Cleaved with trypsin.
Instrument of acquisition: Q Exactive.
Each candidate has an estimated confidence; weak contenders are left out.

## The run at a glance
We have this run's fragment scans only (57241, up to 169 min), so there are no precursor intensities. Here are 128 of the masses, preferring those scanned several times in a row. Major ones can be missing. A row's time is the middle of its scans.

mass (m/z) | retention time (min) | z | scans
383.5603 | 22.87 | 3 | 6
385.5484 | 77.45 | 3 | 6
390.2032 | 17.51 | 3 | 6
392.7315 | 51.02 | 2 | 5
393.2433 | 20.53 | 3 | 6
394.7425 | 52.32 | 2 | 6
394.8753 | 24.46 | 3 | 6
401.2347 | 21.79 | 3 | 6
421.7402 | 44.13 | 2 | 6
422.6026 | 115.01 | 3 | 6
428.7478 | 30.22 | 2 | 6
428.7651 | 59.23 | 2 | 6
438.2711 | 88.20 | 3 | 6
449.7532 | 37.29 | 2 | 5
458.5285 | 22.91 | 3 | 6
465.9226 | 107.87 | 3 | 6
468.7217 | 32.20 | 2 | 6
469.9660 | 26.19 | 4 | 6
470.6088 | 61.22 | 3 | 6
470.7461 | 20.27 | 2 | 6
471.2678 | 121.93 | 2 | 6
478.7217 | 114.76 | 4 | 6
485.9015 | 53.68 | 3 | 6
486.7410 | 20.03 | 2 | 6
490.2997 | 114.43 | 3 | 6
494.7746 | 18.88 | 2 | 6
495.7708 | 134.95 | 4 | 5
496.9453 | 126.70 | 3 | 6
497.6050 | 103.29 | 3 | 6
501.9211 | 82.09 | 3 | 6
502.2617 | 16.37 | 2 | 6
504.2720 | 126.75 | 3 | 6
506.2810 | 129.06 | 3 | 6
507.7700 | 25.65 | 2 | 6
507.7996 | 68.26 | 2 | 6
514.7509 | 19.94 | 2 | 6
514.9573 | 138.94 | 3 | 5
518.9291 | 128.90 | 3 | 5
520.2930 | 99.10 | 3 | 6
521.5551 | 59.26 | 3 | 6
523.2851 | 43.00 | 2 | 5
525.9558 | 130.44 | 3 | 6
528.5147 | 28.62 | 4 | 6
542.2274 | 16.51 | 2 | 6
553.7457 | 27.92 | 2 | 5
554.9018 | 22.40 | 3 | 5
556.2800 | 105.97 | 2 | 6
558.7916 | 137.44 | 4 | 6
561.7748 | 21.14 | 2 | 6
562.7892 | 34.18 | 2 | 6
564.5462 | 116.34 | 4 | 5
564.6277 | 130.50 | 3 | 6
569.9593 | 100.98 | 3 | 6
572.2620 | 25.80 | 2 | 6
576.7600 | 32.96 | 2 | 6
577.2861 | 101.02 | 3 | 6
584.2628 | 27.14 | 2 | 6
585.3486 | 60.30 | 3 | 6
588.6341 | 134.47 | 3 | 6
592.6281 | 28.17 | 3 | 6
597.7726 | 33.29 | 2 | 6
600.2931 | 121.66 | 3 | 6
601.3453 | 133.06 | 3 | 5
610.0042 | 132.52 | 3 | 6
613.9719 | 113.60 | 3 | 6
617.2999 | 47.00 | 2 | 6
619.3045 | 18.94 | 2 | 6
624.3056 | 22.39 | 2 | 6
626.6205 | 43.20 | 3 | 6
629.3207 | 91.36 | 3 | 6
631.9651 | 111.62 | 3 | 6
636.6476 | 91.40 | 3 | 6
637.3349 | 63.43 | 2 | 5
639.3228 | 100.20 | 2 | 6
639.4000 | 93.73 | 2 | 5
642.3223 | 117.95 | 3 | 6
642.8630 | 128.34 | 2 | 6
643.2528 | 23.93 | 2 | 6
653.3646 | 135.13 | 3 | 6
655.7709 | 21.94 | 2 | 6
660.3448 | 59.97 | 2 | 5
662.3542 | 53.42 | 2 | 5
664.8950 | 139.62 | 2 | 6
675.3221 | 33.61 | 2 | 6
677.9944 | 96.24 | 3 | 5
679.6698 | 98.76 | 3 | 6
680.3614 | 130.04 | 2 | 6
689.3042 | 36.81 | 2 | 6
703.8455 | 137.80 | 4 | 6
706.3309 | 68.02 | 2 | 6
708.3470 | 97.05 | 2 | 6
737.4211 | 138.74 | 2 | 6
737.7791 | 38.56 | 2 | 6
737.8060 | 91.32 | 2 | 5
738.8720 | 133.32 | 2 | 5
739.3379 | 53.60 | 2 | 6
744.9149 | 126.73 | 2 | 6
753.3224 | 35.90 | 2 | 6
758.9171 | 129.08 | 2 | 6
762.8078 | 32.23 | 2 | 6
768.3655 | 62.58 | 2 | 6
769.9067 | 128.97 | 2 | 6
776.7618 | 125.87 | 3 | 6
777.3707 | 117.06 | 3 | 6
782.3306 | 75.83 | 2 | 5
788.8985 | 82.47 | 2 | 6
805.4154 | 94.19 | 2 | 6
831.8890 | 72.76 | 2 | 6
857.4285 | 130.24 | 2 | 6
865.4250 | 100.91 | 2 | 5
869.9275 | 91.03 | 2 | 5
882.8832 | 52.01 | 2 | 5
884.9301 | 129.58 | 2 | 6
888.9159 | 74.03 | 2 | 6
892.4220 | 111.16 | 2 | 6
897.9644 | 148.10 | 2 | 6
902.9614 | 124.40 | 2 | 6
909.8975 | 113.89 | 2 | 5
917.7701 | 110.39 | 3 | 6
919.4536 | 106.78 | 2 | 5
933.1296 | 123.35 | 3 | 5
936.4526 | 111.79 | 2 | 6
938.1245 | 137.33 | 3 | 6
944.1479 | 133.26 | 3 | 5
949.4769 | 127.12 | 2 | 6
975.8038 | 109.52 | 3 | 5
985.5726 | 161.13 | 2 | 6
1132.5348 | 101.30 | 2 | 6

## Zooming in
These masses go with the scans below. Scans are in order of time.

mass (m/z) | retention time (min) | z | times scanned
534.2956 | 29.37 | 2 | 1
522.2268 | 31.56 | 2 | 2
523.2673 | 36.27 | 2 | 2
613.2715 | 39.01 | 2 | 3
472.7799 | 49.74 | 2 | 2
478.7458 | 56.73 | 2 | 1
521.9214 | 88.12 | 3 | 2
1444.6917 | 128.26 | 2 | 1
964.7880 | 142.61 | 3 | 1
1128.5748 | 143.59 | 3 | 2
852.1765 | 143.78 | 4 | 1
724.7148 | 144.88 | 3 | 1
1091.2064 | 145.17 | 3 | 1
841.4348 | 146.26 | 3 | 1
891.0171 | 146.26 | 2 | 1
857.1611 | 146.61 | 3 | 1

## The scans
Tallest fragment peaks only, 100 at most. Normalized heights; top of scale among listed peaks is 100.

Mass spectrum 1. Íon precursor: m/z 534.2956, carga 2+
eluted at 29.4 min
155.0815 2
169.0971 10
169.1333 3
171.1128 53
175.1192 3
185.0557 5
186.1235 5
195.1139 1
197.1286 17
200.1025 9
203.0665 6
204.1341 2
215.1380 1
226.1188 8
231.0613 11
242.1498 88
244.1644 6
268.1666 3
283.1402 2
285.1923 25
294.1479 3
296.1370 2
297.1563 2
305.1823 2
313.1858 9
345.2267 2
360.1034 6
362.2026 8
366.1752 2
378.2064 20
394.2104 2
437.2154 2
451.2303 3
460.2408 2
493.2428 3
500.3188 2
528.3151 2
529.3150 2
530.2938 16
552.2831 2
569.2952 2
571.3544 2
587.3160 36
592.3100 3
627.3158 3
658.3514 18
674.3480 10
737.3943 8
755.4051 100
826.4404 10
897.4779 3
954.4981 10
Annotation: 204.1341 -> y2 +GK, 305.1823 -> y3 +T, 362.2026 -> y4 +G, 530.2938 -> y6 +PA, 587.3160 -> y7 +G, 658.3514 -> y8 +A, 755.4051 -> y9 +P, 378.2064 -> y9++, 826.4404 -> y10 +A, 897.4779 -> y11 +A, 954.4981 -> y12 +G, 171.1128 -> b2 +LG, 242.1498 -> b3 +A, 313.1858 -> b4 +A, 186.1235 -> y2-H2O, 737.3943 -> y9-H2O, 285.1923 -> a4, 155.0815 -> internal GP, 169.0971 -> internal AP, 200.1025 -> internal GAA, 226.1188 -> internal PAG, 283.1402 -> internal GPAG, 297.1563 -> internal GAAP, 394.2104 -> internal PAGPA, 451.2303 -> internal PAGPAG
Proposed sequence: LGAAPAGPAGTGK
Conf.: firm

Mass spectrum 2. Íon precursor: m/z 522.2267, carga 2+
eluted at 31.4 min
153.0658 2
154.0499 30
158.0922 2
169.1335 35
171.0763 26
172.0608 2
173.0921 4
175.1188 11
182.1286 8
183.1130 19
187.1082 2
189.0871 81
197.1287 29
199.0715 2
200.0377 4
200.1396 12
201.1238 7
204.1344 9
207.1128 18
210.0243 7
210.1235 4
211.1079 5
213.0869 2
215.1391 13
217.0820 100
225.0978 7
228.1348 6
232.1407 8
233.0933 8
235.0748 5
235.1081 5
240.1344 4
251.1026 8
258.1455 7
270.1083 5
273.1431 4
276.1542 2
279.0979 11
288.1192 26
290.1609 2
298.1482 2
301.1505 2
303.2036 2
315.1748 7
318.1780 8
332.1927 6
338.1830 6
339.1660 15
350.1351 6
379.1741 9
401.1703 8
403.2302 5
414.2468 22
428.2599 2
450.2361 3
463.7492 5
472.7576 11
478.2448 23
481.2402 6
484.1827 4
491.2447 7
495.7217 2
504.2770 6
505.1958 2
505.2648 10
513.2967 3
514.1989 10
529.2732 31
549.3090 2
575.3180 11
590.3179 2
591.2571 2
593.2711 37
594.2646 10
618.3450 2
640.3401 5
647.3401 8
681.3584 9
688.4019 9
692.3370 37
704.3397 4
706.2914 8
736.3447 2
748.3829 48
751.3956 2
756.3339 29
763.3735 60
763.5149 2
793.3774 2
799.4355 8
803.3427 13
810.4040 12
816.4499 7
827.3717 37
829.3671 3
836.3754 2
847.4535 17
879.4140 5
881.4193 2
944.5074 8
Annotation: 175.1188 -> y1 +R, 232.1407 -> y2 +G, 379.1741 -> y3 +M[+15.9949], 478.2448 -> y4 +V, 593.2711 -> y5 +D, 756.3339 -> y6 +Y, 827.3717 -> y7 +A, 217.0820 -> b2 +SE, 288.1192 -> b3 +A, 158.0922 -> y1-NH3, 315.1748 -> y3-CH4SO, 414.2468 -> y4-CH4SO, 529.2732 -> y5-CH4SO, 692.3370 -> y6-CH4SO, 763.3735 -> y7-CH4SO, 199.0715 -> b2-H2O, 270.1083 -> b3-H2O, 189.0871 -> a2, 350.1351 -> internal AYD
Proposed sequence: SEAYDVM[+15.9949]GR
Conf.: firm

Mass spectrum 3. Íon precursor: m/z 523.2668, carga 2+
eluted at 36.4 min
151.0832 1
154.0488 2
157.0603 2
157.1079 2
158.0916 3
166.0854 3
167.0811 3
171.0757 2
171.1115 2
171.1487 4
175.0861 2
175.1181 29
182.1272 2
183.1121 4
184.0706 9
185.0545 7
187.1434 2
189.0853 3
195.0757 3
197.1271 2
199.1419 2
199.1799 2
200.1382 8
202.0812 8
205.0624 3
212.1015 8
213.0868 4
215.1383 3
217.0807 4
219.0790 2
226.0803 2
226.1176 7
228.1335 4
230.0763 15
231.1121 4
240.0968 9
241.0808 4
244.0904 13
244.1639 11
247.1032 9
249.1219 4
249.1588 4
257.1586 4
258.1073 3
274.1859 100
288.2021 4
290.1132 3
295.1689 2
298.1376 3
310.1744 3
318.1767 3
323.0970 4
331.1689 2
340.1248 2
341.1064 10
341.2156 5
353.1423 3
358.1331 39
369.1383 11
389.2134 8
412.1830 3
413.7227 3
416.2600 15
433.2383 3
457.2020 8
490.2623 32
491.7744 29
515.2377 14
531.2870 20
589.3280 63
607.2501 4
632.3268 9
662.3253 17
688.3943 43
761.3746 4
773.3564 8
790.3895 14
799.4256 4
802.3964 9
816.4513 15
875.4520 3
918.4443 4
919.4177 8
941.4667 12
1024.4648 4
Annotation: 175.1181 -> y1 +R, 274.1859 -> y2 +V, 389.2134 -> y3 +D, 490.2623 -> y4 +T, 589.3280 -> y5 +V, 295.1689 -> y5++, 688.3943 -> y6 +V, 816.4513 -> y7 +Q, 230.0763 -> b2 +ND, 358.1331 -> b3 +Q, 457.2020 -> b4 +V, 157.1079 -> y1-H2O, 158.0916 -> y1-NH3, 257.1586 -> y2-NH3, 799.4256 -> y7-NH3, 340.1248 -> b3-H2O, 341.1064 -> b3-NH3, 202.0812 -> a2, 171.1487 -> internal VV-CO, 189.0853 -> internal TD-CO, 199.1419 -> internal VV, 200.1382 -> internal QV-CO, 217.0807 -> internal TD, 228.1335 -> internal QV, 244.0904 -> internal DQ
Proposed sequence: NDQVVTDVR
Conf.: firm

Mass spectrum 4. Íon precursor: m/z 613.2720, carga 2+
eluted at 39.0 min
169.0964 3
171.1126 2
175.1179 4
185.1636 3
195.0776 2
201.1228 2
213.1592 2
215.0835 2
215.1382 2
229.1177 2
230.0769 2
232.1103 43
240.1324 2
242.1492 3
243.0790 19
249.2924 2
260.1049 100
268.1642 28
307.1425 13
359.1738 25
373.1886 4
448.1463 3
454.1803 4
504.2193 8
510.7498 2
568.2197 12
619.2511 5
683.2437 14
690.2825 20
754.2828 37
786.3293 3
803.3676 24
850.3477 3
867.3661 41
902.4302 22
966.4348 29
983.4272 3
Annotation: 307.1425 -> y2 +C[+57.0215]K, 454.1803 -> y3 +M[+15.9949], 568.2197 -> y4 +N, 683.2437 -> y5 +D, 754.2828 -> y6 +A, 867.3661 -> y7 +I, 966.4348 -> y8 +V, 260.1049 -> b2 +VC[+57.0215], 359.1738 -> b3 +V, 504.2193 -> y4-CH4SO, 619.2511 -> y5-CH4SO, 690.2825 -> y6-CH4SO, 803.3676 -> y7-CH4SO, 850.3477 -> y7-NH3, 232.1103 -> a2, 185.1636 -> internal VI-CO, 213.1592 -> internal VI, 230.0769 -> internal DN, 373.1886 -> internal C[+57.0215]VI, 448.1463 -> internal ADNM[+15.9949]
Proposed sequence: VC[+57.0215]VIADNM[+15.9949]C[+57.0215]K
Conf.: firm

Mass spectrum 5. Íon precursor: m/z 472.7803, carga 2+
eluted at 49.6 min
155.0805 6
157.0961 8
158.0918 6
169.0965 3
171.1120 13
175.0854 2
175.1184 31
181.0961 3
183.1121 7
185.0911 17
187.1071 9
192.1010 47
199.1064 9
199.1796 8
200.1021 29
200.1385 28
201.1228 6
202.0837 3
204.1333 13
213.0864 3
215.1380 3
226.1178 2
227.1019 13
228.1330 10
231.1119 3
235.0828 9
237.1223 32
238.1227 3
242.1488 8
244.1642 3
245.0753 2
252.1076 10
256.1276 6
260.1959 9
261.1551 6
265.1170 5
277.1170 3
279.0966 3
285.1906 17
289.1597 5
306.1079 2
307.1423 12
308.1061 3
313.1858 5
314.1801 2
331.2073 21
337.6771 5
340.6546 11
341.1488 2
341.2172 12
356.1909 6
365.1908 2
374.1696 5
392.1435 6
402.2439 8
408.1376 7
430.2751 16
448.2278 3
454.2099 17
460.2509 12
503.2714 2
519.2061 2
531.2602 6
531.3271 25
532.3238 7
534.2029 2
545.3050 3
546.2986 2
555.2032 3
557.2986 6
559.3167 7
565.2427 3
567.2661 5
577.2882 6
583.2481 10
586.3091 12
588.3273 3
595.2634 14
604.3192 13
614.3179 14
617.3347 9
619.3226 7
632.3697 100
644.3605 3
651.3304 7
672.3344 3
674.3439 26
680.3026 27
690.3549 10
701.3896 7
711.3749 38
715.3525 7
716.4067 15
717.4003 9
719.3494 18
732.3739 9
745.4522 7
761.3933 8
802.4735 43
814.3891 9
Annotation: 175.1184 -> y1 +R, 331.2073 -> y3 +GV, 430.2751 -> y4 +V, 531.3271 -> y5 +T, 632.3697 -> y6 +T, 745.4522 -> y7 +I, 802.4735 -> y8 +G, 200.1021 -> b3 +AAG, 313.1858 -> b4 +I, 158.0918 -> y1-NH3, 314.1801 -> y3-NH3, 285.1906 -> a4, 242.1488 -> internal AGI
Proposed sequence: AAGITTVGVR
Conf.: firm

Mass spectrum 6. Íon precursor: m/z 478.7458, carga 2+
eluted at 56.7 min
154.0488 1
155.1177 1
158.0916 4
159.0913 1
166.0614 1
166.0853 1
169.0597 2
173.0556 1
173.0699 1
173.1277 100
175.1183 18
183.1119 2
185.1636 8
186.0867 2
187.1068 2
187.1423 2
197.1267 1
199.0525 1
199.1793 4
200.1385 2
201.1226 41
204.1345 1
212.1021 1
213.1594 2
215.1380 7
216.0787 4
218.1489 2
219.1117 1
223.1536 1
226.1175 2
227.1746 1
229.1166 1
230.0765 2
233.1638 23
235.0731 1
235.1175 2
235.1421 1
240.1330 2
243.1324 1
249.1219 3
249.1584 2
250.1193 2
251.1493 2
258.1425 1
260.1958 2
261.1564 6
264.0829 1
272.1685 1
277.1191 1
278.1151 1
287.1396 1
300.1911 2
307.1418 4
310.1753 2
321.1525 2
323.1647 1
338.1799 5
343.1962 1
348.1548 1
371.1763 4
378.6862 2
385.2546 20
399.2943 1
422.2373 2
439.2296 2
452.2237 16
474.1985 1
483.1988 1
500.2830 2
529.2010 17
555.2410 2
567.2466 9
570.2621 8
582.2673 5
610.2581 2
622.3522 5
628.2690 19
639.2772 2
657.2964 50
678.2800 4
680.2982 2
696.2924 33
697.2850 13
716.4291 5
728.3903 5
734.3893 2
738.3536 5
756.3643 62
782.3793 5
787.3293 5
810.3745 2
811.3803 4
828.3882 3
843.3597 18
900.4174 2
Annotation: 175.1183 -> y1 +R, 439.2296 -> y3 +LE[+21.9819], 657.2964 -> y5 +AM[+15.9949], 756.3643 -> y6 +V, 378.6862 -> y6++, 201.1226 -> b2 +VT, 300.1911 -> b3 +V, 158.0916 -> y1-NH3, 738.3536 -> y6-H2O, 183.1119 -> b2-H2O, 173.1277 -> a2
Proposed sequence: VTVAM[+15.9949]LER and a sodium ion in place of a proton (+21.982 Da), position not fixed by the fragments
Conf.: good

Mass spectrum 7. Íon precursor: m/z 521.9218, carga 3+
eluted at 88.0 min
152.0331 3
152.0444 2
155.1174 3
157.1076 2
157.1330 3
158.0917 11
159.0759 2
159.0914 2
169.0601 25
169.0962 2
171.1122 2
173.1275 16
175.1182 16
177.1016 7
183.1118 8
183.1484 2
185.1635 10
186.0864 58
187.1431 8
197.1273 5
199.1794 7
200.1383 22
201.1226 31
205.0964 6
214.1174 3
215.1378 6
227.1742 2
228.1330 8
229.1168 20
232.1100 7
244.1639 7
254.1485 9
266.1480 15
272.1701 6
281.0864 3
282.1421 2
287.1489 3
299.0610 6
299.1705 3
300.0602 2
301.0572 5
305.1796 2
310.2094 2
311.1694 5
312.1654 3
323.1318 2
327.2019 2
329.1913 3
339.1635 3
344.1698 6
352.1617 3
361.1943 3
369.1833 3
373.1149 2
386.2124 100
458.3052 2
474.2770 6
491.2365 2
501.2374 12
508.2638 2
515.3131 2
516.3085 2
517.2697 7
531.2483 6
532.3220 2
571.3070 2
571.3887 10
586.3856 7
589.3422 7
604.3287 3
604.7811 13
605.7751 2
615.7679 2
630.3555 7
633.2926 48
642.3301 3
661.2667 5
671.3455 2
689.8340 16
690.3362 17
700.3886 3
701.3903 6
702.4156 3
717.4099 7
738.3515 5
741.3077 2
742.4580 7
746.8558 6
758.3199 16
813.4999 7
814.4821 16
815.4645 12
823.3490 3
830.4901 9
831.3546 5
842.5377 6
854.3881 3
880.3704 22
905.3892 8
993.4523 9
Annotation: 175.1182 -> y1 +R, 329.1913 -> y3 +PG, 386.2124 -> y4 +G, 501.2374 -> y5 +D, 661.2667 -> y6 +C[+57.0215], 758.3199 -> y7 +P, 905.3892 -> y8 +F, 531.2483 -> y9++ +R, 604.7811 -> y10++ +F, 633.2926 -> y11++ +G, 689.8340 -> y12++ +L, 746.8558 -> y13++ +N, 186.0864 -> b2 +AN, 299.1705 -> b3 +L, 157.1076 -> y1-H2O, 312.1654 -> y3-NH3, 369.1833 -> y4-NH3, 169.0601 -> b2-NH3, 282.1421 -> b3-NH3, 339.1635 -> b4-NH3, 642.3301 -> b6-NH3, 158.0917 -> a2, 171.1122 -> internal LG, 177.1016 -> internal GF-CO, 200.1383 -> internal NL-CO, 205.0964 -> internal GF, 228.1330 -> internal NL, 361.1943 -> internal GFR, 373.1149 -> internal PC[+57.0215]D, 474.2770 -> internal LGFR, 508.2638 -> internal GFRF, 690.3362 -> y12++ isotope
Proposed sequence: ANLGFRFPC[+57.0215]DGPGR
Conf.: firm

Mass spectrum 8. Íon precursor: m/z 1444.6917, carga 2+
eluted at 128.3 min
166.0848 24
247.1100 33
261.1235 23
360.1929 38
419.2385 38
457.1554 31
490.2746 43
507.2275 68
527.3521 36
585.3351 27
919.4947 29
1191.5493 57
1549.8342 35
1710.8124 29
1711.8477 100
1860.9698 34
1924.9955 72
Annotation: 419.2385 -> y3 +PFR, 490.2746 -> y4 +A, 919.4947 -> y9, 247.1100 -> b2 +VM[+15.9949], 360.1929 -> b3 +L, 1711.8477 -> y16-NH3, 457.1554 -> internal PEDD
Proposed sequence: VM[+15.9949]LMPEDDPNMTYIMVATGTGIAPFR isolated at M+2
Conf.: tentative

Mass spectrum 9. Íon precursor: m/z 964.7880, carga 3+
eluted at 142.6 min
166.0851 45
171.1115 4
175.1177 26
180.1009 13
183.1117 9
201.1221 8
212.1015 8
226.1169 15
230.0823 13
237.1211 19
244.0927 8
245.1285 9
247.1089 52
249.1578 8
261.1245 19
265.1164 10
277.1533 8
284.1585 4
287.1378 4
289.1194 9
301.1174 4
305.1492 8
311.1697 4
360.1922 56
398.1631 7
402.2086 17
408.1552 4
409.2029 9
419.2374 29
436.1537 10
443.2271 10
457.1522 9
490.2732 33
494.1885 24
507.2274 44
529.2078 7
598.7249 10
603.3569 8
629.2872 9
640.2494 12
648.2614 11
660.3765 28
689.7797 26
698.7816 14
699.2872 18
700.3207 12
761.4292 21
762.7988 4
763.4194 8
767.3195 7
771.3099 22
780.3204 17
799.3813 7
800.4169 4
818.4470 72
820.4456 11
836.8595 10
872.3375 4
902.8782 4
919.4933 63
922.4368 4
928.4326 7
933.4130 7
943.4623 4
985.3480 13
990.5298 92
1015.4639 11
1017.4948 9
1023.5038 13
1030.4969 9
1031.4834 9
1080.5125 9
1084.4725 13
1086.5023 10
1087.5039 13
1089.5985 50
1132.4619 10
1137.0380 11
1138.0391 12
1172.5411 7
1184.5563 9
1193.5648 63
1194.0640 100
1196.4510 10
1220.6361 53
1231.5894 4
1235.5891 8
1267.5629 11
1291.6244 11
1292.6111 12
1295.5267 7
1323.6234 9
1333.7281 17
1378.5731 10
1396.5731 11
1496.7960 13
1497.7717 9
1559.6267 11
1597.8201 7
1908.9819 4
Annotation: 175.1177 -> y1 +R, 419.2374 -> y3 +PF, 490.2732 -> y4 +A, 603.3569 -> y5 +I, 660.3765 -> y6 +G, 761.4292 -> y7 +T, 818.4470 -> y8 +G, 919.4933 -> y9 +T, 990.5298 -> y10 +A, 1089.5985 -> y11 +V, 1220.6361 -> y12 +M, 1333.7281 -> y13 +I, 1496.7960 -> y14 +Y, 1597.8201 -> y15 +T, 1559.6267 -> b13, 402.2086 -> y3-NH3
Proposed sequence: VMLMPEDDPNMTYIMVATGTGIAPFR + a sodium ion in place of a proton (+21.982 Da) (site open)
Conf.: good

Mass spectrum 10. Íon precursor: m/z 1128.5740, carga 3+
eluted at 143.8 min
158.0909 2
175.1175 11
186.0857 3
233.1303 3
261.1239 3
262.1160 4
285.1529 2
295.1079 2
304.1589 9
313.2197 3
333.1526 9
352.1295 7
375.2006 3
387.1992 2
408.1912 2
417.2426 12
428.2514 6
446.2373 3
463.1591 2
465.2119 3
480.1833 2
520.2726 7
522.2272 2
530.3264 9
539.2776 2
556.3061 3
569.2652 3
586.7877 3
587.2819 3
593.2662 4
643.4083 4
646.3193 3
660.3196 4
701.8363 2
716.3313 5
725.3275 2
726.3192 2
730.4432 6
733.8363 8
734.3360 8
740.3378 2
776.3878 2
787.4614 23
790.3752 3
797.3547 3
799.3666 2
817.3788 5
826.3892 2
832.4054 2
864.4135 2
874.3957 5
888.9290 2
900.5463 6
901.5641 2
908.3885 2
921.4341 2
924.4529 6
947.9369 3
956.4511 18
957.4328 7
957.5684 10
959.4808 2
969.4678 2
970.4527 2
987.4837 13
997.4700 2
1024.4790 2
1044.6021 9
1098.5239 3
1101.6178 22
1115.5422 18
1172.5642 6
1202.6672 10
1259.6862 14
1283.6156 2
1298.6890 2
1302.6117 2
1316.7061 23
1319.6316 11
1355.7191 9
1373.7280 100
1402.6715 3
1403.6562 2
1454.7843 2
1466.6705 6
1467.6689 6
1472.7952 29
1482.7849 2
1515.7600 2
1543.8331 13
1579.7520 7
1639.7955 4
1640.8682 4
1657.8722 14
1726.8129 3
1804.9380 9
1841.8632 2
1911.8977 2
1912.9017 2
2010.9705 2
Annotation: 175.1175 -> y1 +R, 304.1589 -> y2 +E, 417.2426 -> y3 +L, 530.3264 -> y4 +L, 643.4083 -> y5 +L, 730.4432 -> y6 +S, 787.4614 -> y7 +G, 900.5463 -> y8 +L, 957.5684 -> y9 +G, 1044.6021 -> y10 +S, 1101.6178 -> y11 +G, 1202.6672 -> y12 +T, 1259.6862 -> y13 +G, 1316.7061 -> y14 +G, 1373.7280 -> y15 +G, 1472.7952 -> y16 +V, 1543.8331 -> y17 +A, 1657.8722 -> y18 +N, 1804.9380 -> y19 +F, 1579.7520 -> b14, 790.3752 -> b14++, 1726.8129 -> b15 +F, 1911.8977 -> b17 +NA, 956.4511 -> b17++, 2010.9705 -> b18 +V, 158.0909 -> y1-NH3, 1298.6890 -> y14-H2O, 1355.7191 -> y15-H2O, 1454.7843 -> y16-H2O, 1515.7600 -> b14-CH4SO, 947.9369 -> b17-NH3++, 997.4700 -> b18-NH3++, 186.0857 -> internal QG, 262.1160 -> internal FN, 285.1529 -> internal NAV, 295.1079 -> internal FM[+15.9949], 333.1526 -> internal QGF, 352.1295 -> internal GFM[+15.9949], 446.2373 -> internal LQGF, 1912.9017 -> b17 isotope
Proposed sequence: KLVDNC[+57.0215]TGLQGFM[+15.9949]VFNAVGGGTGSGLGSLLLER
Conf.: firm

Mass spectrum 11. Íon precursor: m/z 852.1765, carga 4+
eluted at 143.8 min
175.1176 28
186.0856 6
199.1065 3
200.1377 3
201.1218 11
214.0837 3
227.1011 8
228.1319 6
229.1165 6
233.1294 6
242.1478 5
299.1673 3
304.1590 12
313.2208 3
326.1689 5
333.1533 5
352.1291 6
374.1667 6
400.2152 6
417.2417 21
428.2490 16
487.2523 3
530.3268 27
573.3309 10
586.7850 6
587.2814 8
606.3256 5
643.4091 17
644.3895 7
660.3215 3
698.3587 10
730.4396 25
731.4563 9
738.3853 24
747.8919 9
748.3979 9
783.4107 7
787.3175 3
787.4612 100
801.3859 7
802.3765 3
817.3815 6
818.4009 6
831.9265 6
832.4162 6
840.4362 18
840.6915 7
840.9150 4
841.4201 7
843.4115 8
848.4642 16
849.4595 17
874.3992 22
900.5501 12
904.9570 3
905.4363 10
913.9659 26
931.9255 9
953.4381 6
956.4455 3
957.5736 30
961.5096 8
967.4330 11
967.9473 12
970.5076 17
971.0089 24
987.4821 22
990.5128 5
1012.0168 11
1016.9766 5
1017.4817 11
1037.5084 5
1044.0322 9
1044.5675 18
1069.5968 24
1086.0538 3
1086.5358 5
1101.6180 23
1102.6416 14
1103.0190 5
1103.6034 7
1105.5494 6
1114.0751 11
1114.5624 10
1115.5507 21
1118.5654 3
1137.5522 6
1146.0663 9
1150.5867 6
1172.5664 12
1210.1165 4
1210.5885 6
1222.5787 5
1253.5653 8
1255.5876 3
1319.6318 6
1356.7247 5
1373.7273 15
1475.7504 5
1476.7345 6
Annotation: none
Proposed sequence: unknown

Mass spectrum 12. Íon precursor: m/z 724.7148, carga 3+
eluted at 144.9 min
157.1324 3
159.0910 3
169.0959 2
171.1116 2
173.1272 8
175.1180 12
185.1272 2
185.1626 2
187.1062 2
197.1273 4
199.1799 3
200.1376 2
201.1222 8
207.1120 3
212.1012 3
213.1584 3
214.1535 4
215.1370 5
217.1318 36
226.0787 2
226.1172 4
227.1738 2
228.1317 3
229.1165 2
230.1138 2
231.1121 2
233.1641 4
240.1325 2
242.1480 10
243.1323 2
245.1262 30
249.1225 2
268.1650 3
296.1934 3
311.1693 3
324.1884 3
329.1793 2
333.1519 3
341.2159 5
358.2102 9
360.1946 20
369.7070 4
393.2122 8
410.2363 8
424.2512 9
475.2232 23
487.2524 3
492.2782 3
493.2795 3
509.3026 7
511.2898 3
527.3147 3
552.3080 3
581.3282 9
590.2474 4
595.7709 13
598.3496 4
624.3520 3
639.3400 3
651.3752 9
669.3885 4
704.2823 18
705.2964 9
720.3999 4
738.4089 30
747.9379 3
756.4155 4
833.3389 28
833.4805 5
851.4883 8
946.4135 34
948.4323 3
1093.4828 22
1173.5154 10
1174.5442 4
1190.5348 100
Annotation: 175.1180 -> y1 +R, 360.1946 -> y3 +AN, 475.2232 -> y4 +D, 590.2474 -> y5 +D, 704.2823 -> y6 +N, 833.3389 -> y7 +E, 946.4135 -> y8 +L, 1093.4828 -> y9 +F, 1190.5348 -> y10 +P, 595.7709 -> y10++, 242.1480 -> b2 +QL, 341.2159 -> b3 +V, 527.3147 -> b5 +SV, 598.3496 -> b6 +A, 669.3885 -> b7 +A, 756.4155 -> b8 +S, 1173.5154 -> y10-NH3, 324.1884 -> b3-NH3, 410.2363 -> b4-H2O, 509.3026 -> b5-H2O, 581.3282 -> b6-NH3, 651.3752 -> b7-H2O, 738.4089 -> b8-H2O, 851.4883 -> b9-H2O, 214.1535 -> a2, 169.0959 -> internal VS-H2O, 171.1116 -> internal VA, 173.1272 -> internal SL-CO, 185.1626 -> internal LV-CO, 187.1062 -> internal VS, 199.1799 -> internal LI-CO, 201.1222 -> internal SL, 212.1012 -> internal AAS-H2O, 213.1584 -> internal LV, 215.1370 -> internal LE-CO, 217.1318 -> internal PF-CO, 227.1738 -> internal LI, 230.1138 -> internal AAS, 243.1323 -> internal LE, 245.1262 -> internal PF, 329.1793 -> internal SVAA, 358.2102 -> internal IPF, 487.2524 -> internal PFLE
Proposed sequence: QLVSVAASLIPFLENDDANR
Conf.: firm

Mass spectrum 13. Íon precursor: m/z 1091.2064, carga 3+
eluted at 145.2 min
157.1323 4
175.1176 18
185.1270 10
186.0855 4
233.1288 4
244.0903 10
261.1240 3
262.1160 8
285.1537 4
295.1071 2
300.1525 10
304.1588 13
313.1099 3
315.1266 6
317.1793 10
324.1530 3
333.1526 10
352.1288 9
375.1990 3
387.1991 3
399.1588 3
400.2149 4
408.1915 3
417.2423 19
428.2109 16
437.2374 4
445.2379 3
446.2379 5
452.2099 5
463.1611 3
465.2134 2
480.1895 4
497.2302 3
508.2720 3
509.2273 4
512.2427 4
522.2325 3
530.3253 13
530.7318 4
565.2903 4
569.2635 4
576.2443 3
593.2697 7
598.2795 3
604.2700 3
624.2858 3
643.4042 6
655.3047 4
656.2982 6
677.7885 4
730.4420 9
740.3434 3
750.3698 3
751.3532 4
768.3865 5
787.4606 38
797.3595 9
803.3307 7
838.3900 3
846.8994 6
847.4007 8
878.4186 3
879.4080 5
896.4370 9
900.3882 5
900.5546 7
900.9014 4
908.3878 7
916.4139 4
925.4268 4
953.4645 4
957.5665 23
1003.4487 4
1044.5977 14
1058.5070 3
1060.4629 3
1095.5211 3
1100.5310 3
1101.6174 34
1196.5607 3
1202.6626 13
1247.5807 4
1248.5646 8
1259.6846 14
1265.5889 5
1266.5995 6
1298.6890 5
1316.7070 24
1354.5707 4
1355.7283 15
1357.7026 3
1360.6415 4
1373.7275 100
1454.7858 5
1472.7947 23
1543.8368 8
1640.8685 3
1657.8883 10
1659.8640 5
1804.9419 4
Annotation: 175.1176 -> y1 +R, 304.1588 -> y2 +E, 417.2423 -> y3 +L, 530.3253 -> y4 +L, 643.4042 -> y5 +L, 730.4420 -> y6 +S, 787.4606 -> y7 +G, 957.5665 -> y9 +GL, 1044.5977 -> y10 +S, 1101.6174 -> y11 +G, 1202.6626 -> y12 +T, 1259.6846 -> y13 +G, 1316.7070 -> y14 +G, 1373.7275 -> y15 +G, 1472.7947 -> y16 +V, 1543.8368 -> y17 +A, 1657.8883 -> y18 +N, 1804.9419 -> y19 +F, 185.1270 -> b2 +LA, 300.1525 -> b3 +D, 400.2149 -> y3-NH3, 1298.6890 -> y14-H2O, 1355.7283 -> y15-H2O, 1454.7858 -> y16-H2O, 157.1323 -> a2, 186.0855 -> internal QG, 262.1160 -> internal FN, 285.1537 -> internal NAV, 295.1071 -> internal FM[+15.9949], 333.1526 -> internal QGF, 352.1288 -> internal GFM[+15.9949], 446.2379 -> internal LQGF, 480.1895 -> internal QGFM[+15.9949]
Proposed sequence: LADNC[+57.0215]SNLQGFM[+15.9949]VFNAVGGGTGSGLGSLLLER isolated at M+1
Conf.: fair
Runners-up: LADNC[+57.0215]SN[+0.9840]LQGFM[+15.9949]VFNAVGGGTGSGLGSLLLER (speculative); LADN[+0.9840]C[+57.0215]SNLQGFM[+15.9949]VFNAVGGGTGSGLGSLLLER (speculative)
The extra dalton could be deamidation or an isotope peak.

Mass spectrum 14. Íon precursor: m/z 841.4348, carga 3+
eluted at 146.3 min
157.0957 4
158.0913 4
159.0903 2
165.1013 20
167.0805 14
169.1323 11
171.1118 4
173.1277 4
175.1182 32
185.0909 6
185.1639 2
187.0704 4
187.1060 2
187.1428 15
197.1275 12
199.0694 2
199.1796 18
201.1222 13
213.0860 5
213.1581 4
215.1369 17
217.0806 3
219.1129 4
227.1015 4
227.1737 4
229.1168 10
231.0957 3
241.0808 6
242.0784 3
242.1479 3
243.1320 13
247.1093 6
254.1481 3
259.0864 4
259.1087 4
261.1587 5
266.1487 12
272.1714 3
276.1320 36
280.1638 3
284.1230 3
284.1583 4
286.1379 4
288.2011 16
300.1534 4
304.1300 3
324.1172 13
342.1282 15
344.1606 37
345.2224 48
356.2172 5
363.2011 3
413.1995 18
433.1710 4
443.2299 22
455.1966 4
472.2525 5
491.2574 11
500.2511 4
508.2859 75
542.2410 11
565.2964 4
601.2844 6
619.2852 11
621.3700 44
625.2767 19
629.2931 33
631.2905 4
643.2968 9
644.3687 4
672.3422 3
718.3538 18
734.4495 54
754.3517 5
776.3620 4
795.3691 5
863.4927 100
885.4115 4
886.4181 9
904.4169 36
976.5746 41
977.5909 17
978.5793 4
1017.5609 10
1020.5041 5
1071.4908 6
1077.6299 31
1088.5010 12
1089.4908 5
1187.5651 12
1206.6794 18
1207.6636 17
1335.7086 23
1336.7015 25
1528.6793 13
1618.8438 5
Annotation: 175.1182 -> y1 +R, 288.2011 -> y2 +L, 345.2224 -> y3 +G, 508.2859 -> y4 +Y, 621.3700 -> y5 +L, 734.4495 -> y6 +I, 863.4927 -> y7 +E, 976.5746 -> y8 +I, 1077.6299 -> y9 +T, 1335.7086 -> y11 +EE, 1618.8438 -> y14 +PSV, 276.1320 -> b2 +FQ, 472.2525 -> b4 +PV, 619.2852 -> b5 +M[+15.9949], 718.3538 -> b6 +V, 904.4169 -> b8 +GE, 1088.5010 -> b10 +PS, 1187.5651 -> b11 +V, 158.0913 -> y1-NH3, 491.2574 -> y4-NH3, 259.1087 -> b2-NH3, 1528.6793 -> b14-H2O, 157.0957 -> internal VG, 167.0805 -> internal PS-H2O, 169.1323 -> internal PV-CO, 171.1118 -> internal GL, 185.0909 -> internal PS, 187.0704 -> internal GE, 187.1060 -> internal SV, 187.1428 -> internal TI-CO, 197.1275 -> internal PV, 199.1796 -> internal IL-CO, 201.1222 -> internal VE-CO, 213.0860 -> internal ET-H2O, 215.1369 -> internal TI, 219.1129 -> internal VM[+15.9949]-CO, 227.1015 -> internal EP, 227.1737 -> internal IL, 229.1168 -> internal VE, 231.0957 -> internal ET, 243.1320 -> internal IE, 247.1093 -> internal VM[+15.9949], 266.1487 -> internal PSV-H2O, 284.1230 -> internal GEP, 284.1583 -> internal PSV, 286.1379 -> internal VGE, 304.1300 -> internal M[+15.9949]VG, 344.1606 -> internal PVM[+15.9949], 356.2172 -> internal IEI, 413.1995 -> internal EPSV, 433.1710 -> internal M[+15.9949]VGE, 443.2299 -> internal PVM[+15.9949]V, 500.2511 -> internal PVM[+15.9949]VG, 542.2410 -> internal PSVEE, 629.2931 -> internal PVM[+15.9949]VGE, 1336.7015 -> y11 isotope
Proposed sequence: FQPVM[+15.9949]VGEPSVEETIEILYGLR
Conf.: firm

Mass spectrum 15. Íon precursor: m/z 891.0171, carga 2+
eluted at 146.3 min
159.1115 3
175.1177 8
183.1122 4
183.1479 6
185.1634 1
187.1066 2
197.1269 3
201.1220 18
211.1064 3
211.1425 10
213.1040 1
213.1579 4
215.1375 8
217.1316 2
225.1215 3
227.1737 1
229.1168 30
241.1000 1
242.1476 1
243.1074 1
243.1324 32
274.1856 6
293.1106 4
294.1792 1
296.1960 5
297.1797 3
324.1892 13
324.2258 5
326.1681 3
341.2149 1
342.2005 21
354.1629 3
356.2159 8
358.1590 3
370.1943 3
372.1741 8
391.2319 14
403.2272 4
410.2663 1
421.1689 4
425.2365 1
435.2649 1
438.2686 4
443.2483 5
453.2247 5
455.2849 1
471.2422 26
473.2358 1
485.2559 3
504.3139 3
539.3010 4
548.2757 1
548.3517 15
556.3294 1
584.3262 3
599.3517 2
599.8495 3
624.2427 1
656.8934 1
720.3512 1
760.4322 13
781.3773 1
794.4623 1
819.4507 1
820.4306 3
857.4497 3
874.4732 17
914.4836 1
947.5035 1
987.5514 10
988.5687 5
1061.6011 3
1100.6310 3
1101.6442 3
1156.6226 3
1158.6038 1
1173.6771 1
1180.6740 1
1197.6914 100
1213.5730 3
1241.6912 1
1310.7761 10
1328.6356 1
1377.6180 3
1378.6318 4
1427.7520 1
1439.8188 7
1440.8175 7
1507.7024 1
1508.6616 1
Annotation: none
Proposed sequence: no confident match

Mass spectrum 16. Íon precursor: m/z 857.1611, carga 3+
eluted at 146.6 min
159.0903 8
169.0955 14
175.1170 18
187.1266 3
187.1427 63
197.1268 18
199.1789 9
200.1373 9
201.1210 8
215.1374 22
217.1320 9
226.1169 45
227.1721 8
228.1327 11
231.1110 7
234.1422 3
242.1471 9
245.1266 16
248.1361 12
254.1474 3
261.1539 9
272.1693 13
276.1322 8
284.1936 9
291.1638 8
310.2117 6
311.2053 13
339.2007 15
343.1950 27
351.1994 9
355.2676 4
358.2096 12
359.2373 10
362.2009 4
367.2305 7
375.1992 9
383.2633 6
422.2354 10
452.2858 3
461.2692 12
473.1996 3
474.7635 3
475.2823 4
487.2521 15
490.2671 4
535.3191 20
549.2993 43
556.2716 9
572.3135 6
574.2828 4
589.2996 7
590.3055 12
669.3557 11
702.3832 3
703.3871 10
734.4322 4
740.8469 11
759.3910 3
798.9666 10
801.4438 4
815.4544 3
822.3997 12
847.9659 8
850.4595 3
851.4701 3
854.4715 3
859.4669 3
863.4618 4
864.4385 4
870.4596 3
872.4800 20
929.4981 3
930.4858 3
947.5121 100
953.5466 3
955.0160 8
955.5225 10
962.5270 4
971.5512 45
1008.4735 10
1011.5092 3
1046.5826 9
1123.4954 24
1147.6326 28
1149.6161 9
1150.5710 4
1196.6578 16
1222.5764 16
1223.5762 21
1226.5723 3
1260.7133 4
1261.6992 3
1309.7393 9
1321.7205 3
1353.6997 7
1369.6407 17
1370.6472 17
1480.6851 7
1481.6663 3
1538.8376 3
Annotation: 261.1539 -> y2 +NK, 461.2692 -> y4 +SI, 590.3055 -> y5 +E, 703.3871 -> y6 +I, 850.4595 -> y7 +F, 947.5121 -> y8 +P, 1046.5826 -> y9 +V, 1147.6326 -> y10 +T, 1260.7133 -> y11 +I, 227.1721 -> b2 +LL, 284.1936 -> b3 +G, 383.2633 -> b4 +V, 801.4438 -> b8, 872.4800 -> b9 +A, 971.5512 -> b10 +V, 1196.6578 -> b13 +PAG, 1309.7393 -> b14 +L, 343.1950 -> y6-H2O++, 929.4981 -> y8-H2O, 930.4858 -> y8-NH3, 854.4715 -> b9-H2O, 953.5466 -> b10-H2O, 199.1789 -> a2, 355.2676 -> a4, 851.4701 -> parent-NH3+++, 226.1169 -> internal PAG, 242.1471 -> internal AAV, 339.2007 -> internal AAVP, 358.2096 -> internal PFI, 452.2858 -> internal PAGLI, 487.2521 -> internal PFIE, 574.2828 -> internal PFIES
Proposed sequence: LLGVLSM[+15.9949]AAVPAGLITVPFIESINK
Conf.: firm

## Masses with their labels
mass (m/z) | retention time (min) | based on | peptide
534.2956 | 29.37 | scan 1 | LGAAPAGPAGTGK
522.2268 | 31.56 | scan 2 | SEAYDVM[+15.9949]GR
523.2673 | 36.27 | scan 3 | NDQVVTDVR
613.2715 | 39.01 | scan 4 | VC[+57.0215]VIADNM[+15.9949]C[+57.0215]K
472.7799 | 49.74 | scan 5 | AAGITTVGVR
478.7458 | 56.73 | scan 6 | VTVAM[+15.9949]LER + a sodium ion in place of a proton (+21.982 Da) (site open)
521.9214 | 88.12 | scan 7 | ANLGFRFPC[+57.0215]DGPGR
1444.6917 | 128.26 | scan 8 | VM[+15.9949]LMPEDDPNMTYIMVATGTGIAPFR isolated at M+2 (uncertain)
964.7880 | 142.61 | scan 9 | VMLMPEDDPNMTYIMVATGTGIAPFR, carrying a sodium ion in place of a proton (+21.982 Da) at an undetermined site
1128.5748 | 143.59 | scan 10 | KLVDNC[+57.0215]TGLQGFM[+15.9949]VFNAVGGGTGSGLGSLLLER
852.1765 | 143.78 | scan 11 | no label
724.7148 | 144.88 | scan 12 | QLVSVAASLIPFLENDDANR
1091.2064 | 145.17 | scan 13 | LADNC[+57.0215]SNLQGFM[+15.9949]VFNAVGGGTGSGLGSLLLER isolated at M+1 (uncertain)
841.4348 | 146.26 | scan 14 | FQPVM[+15.9949]VGEPSVEETIEILYGLR
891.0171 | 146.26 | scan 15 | no label
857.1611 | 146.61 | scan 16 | LLGVLSM[+15.9949]AAVPAGLITVPFIESINK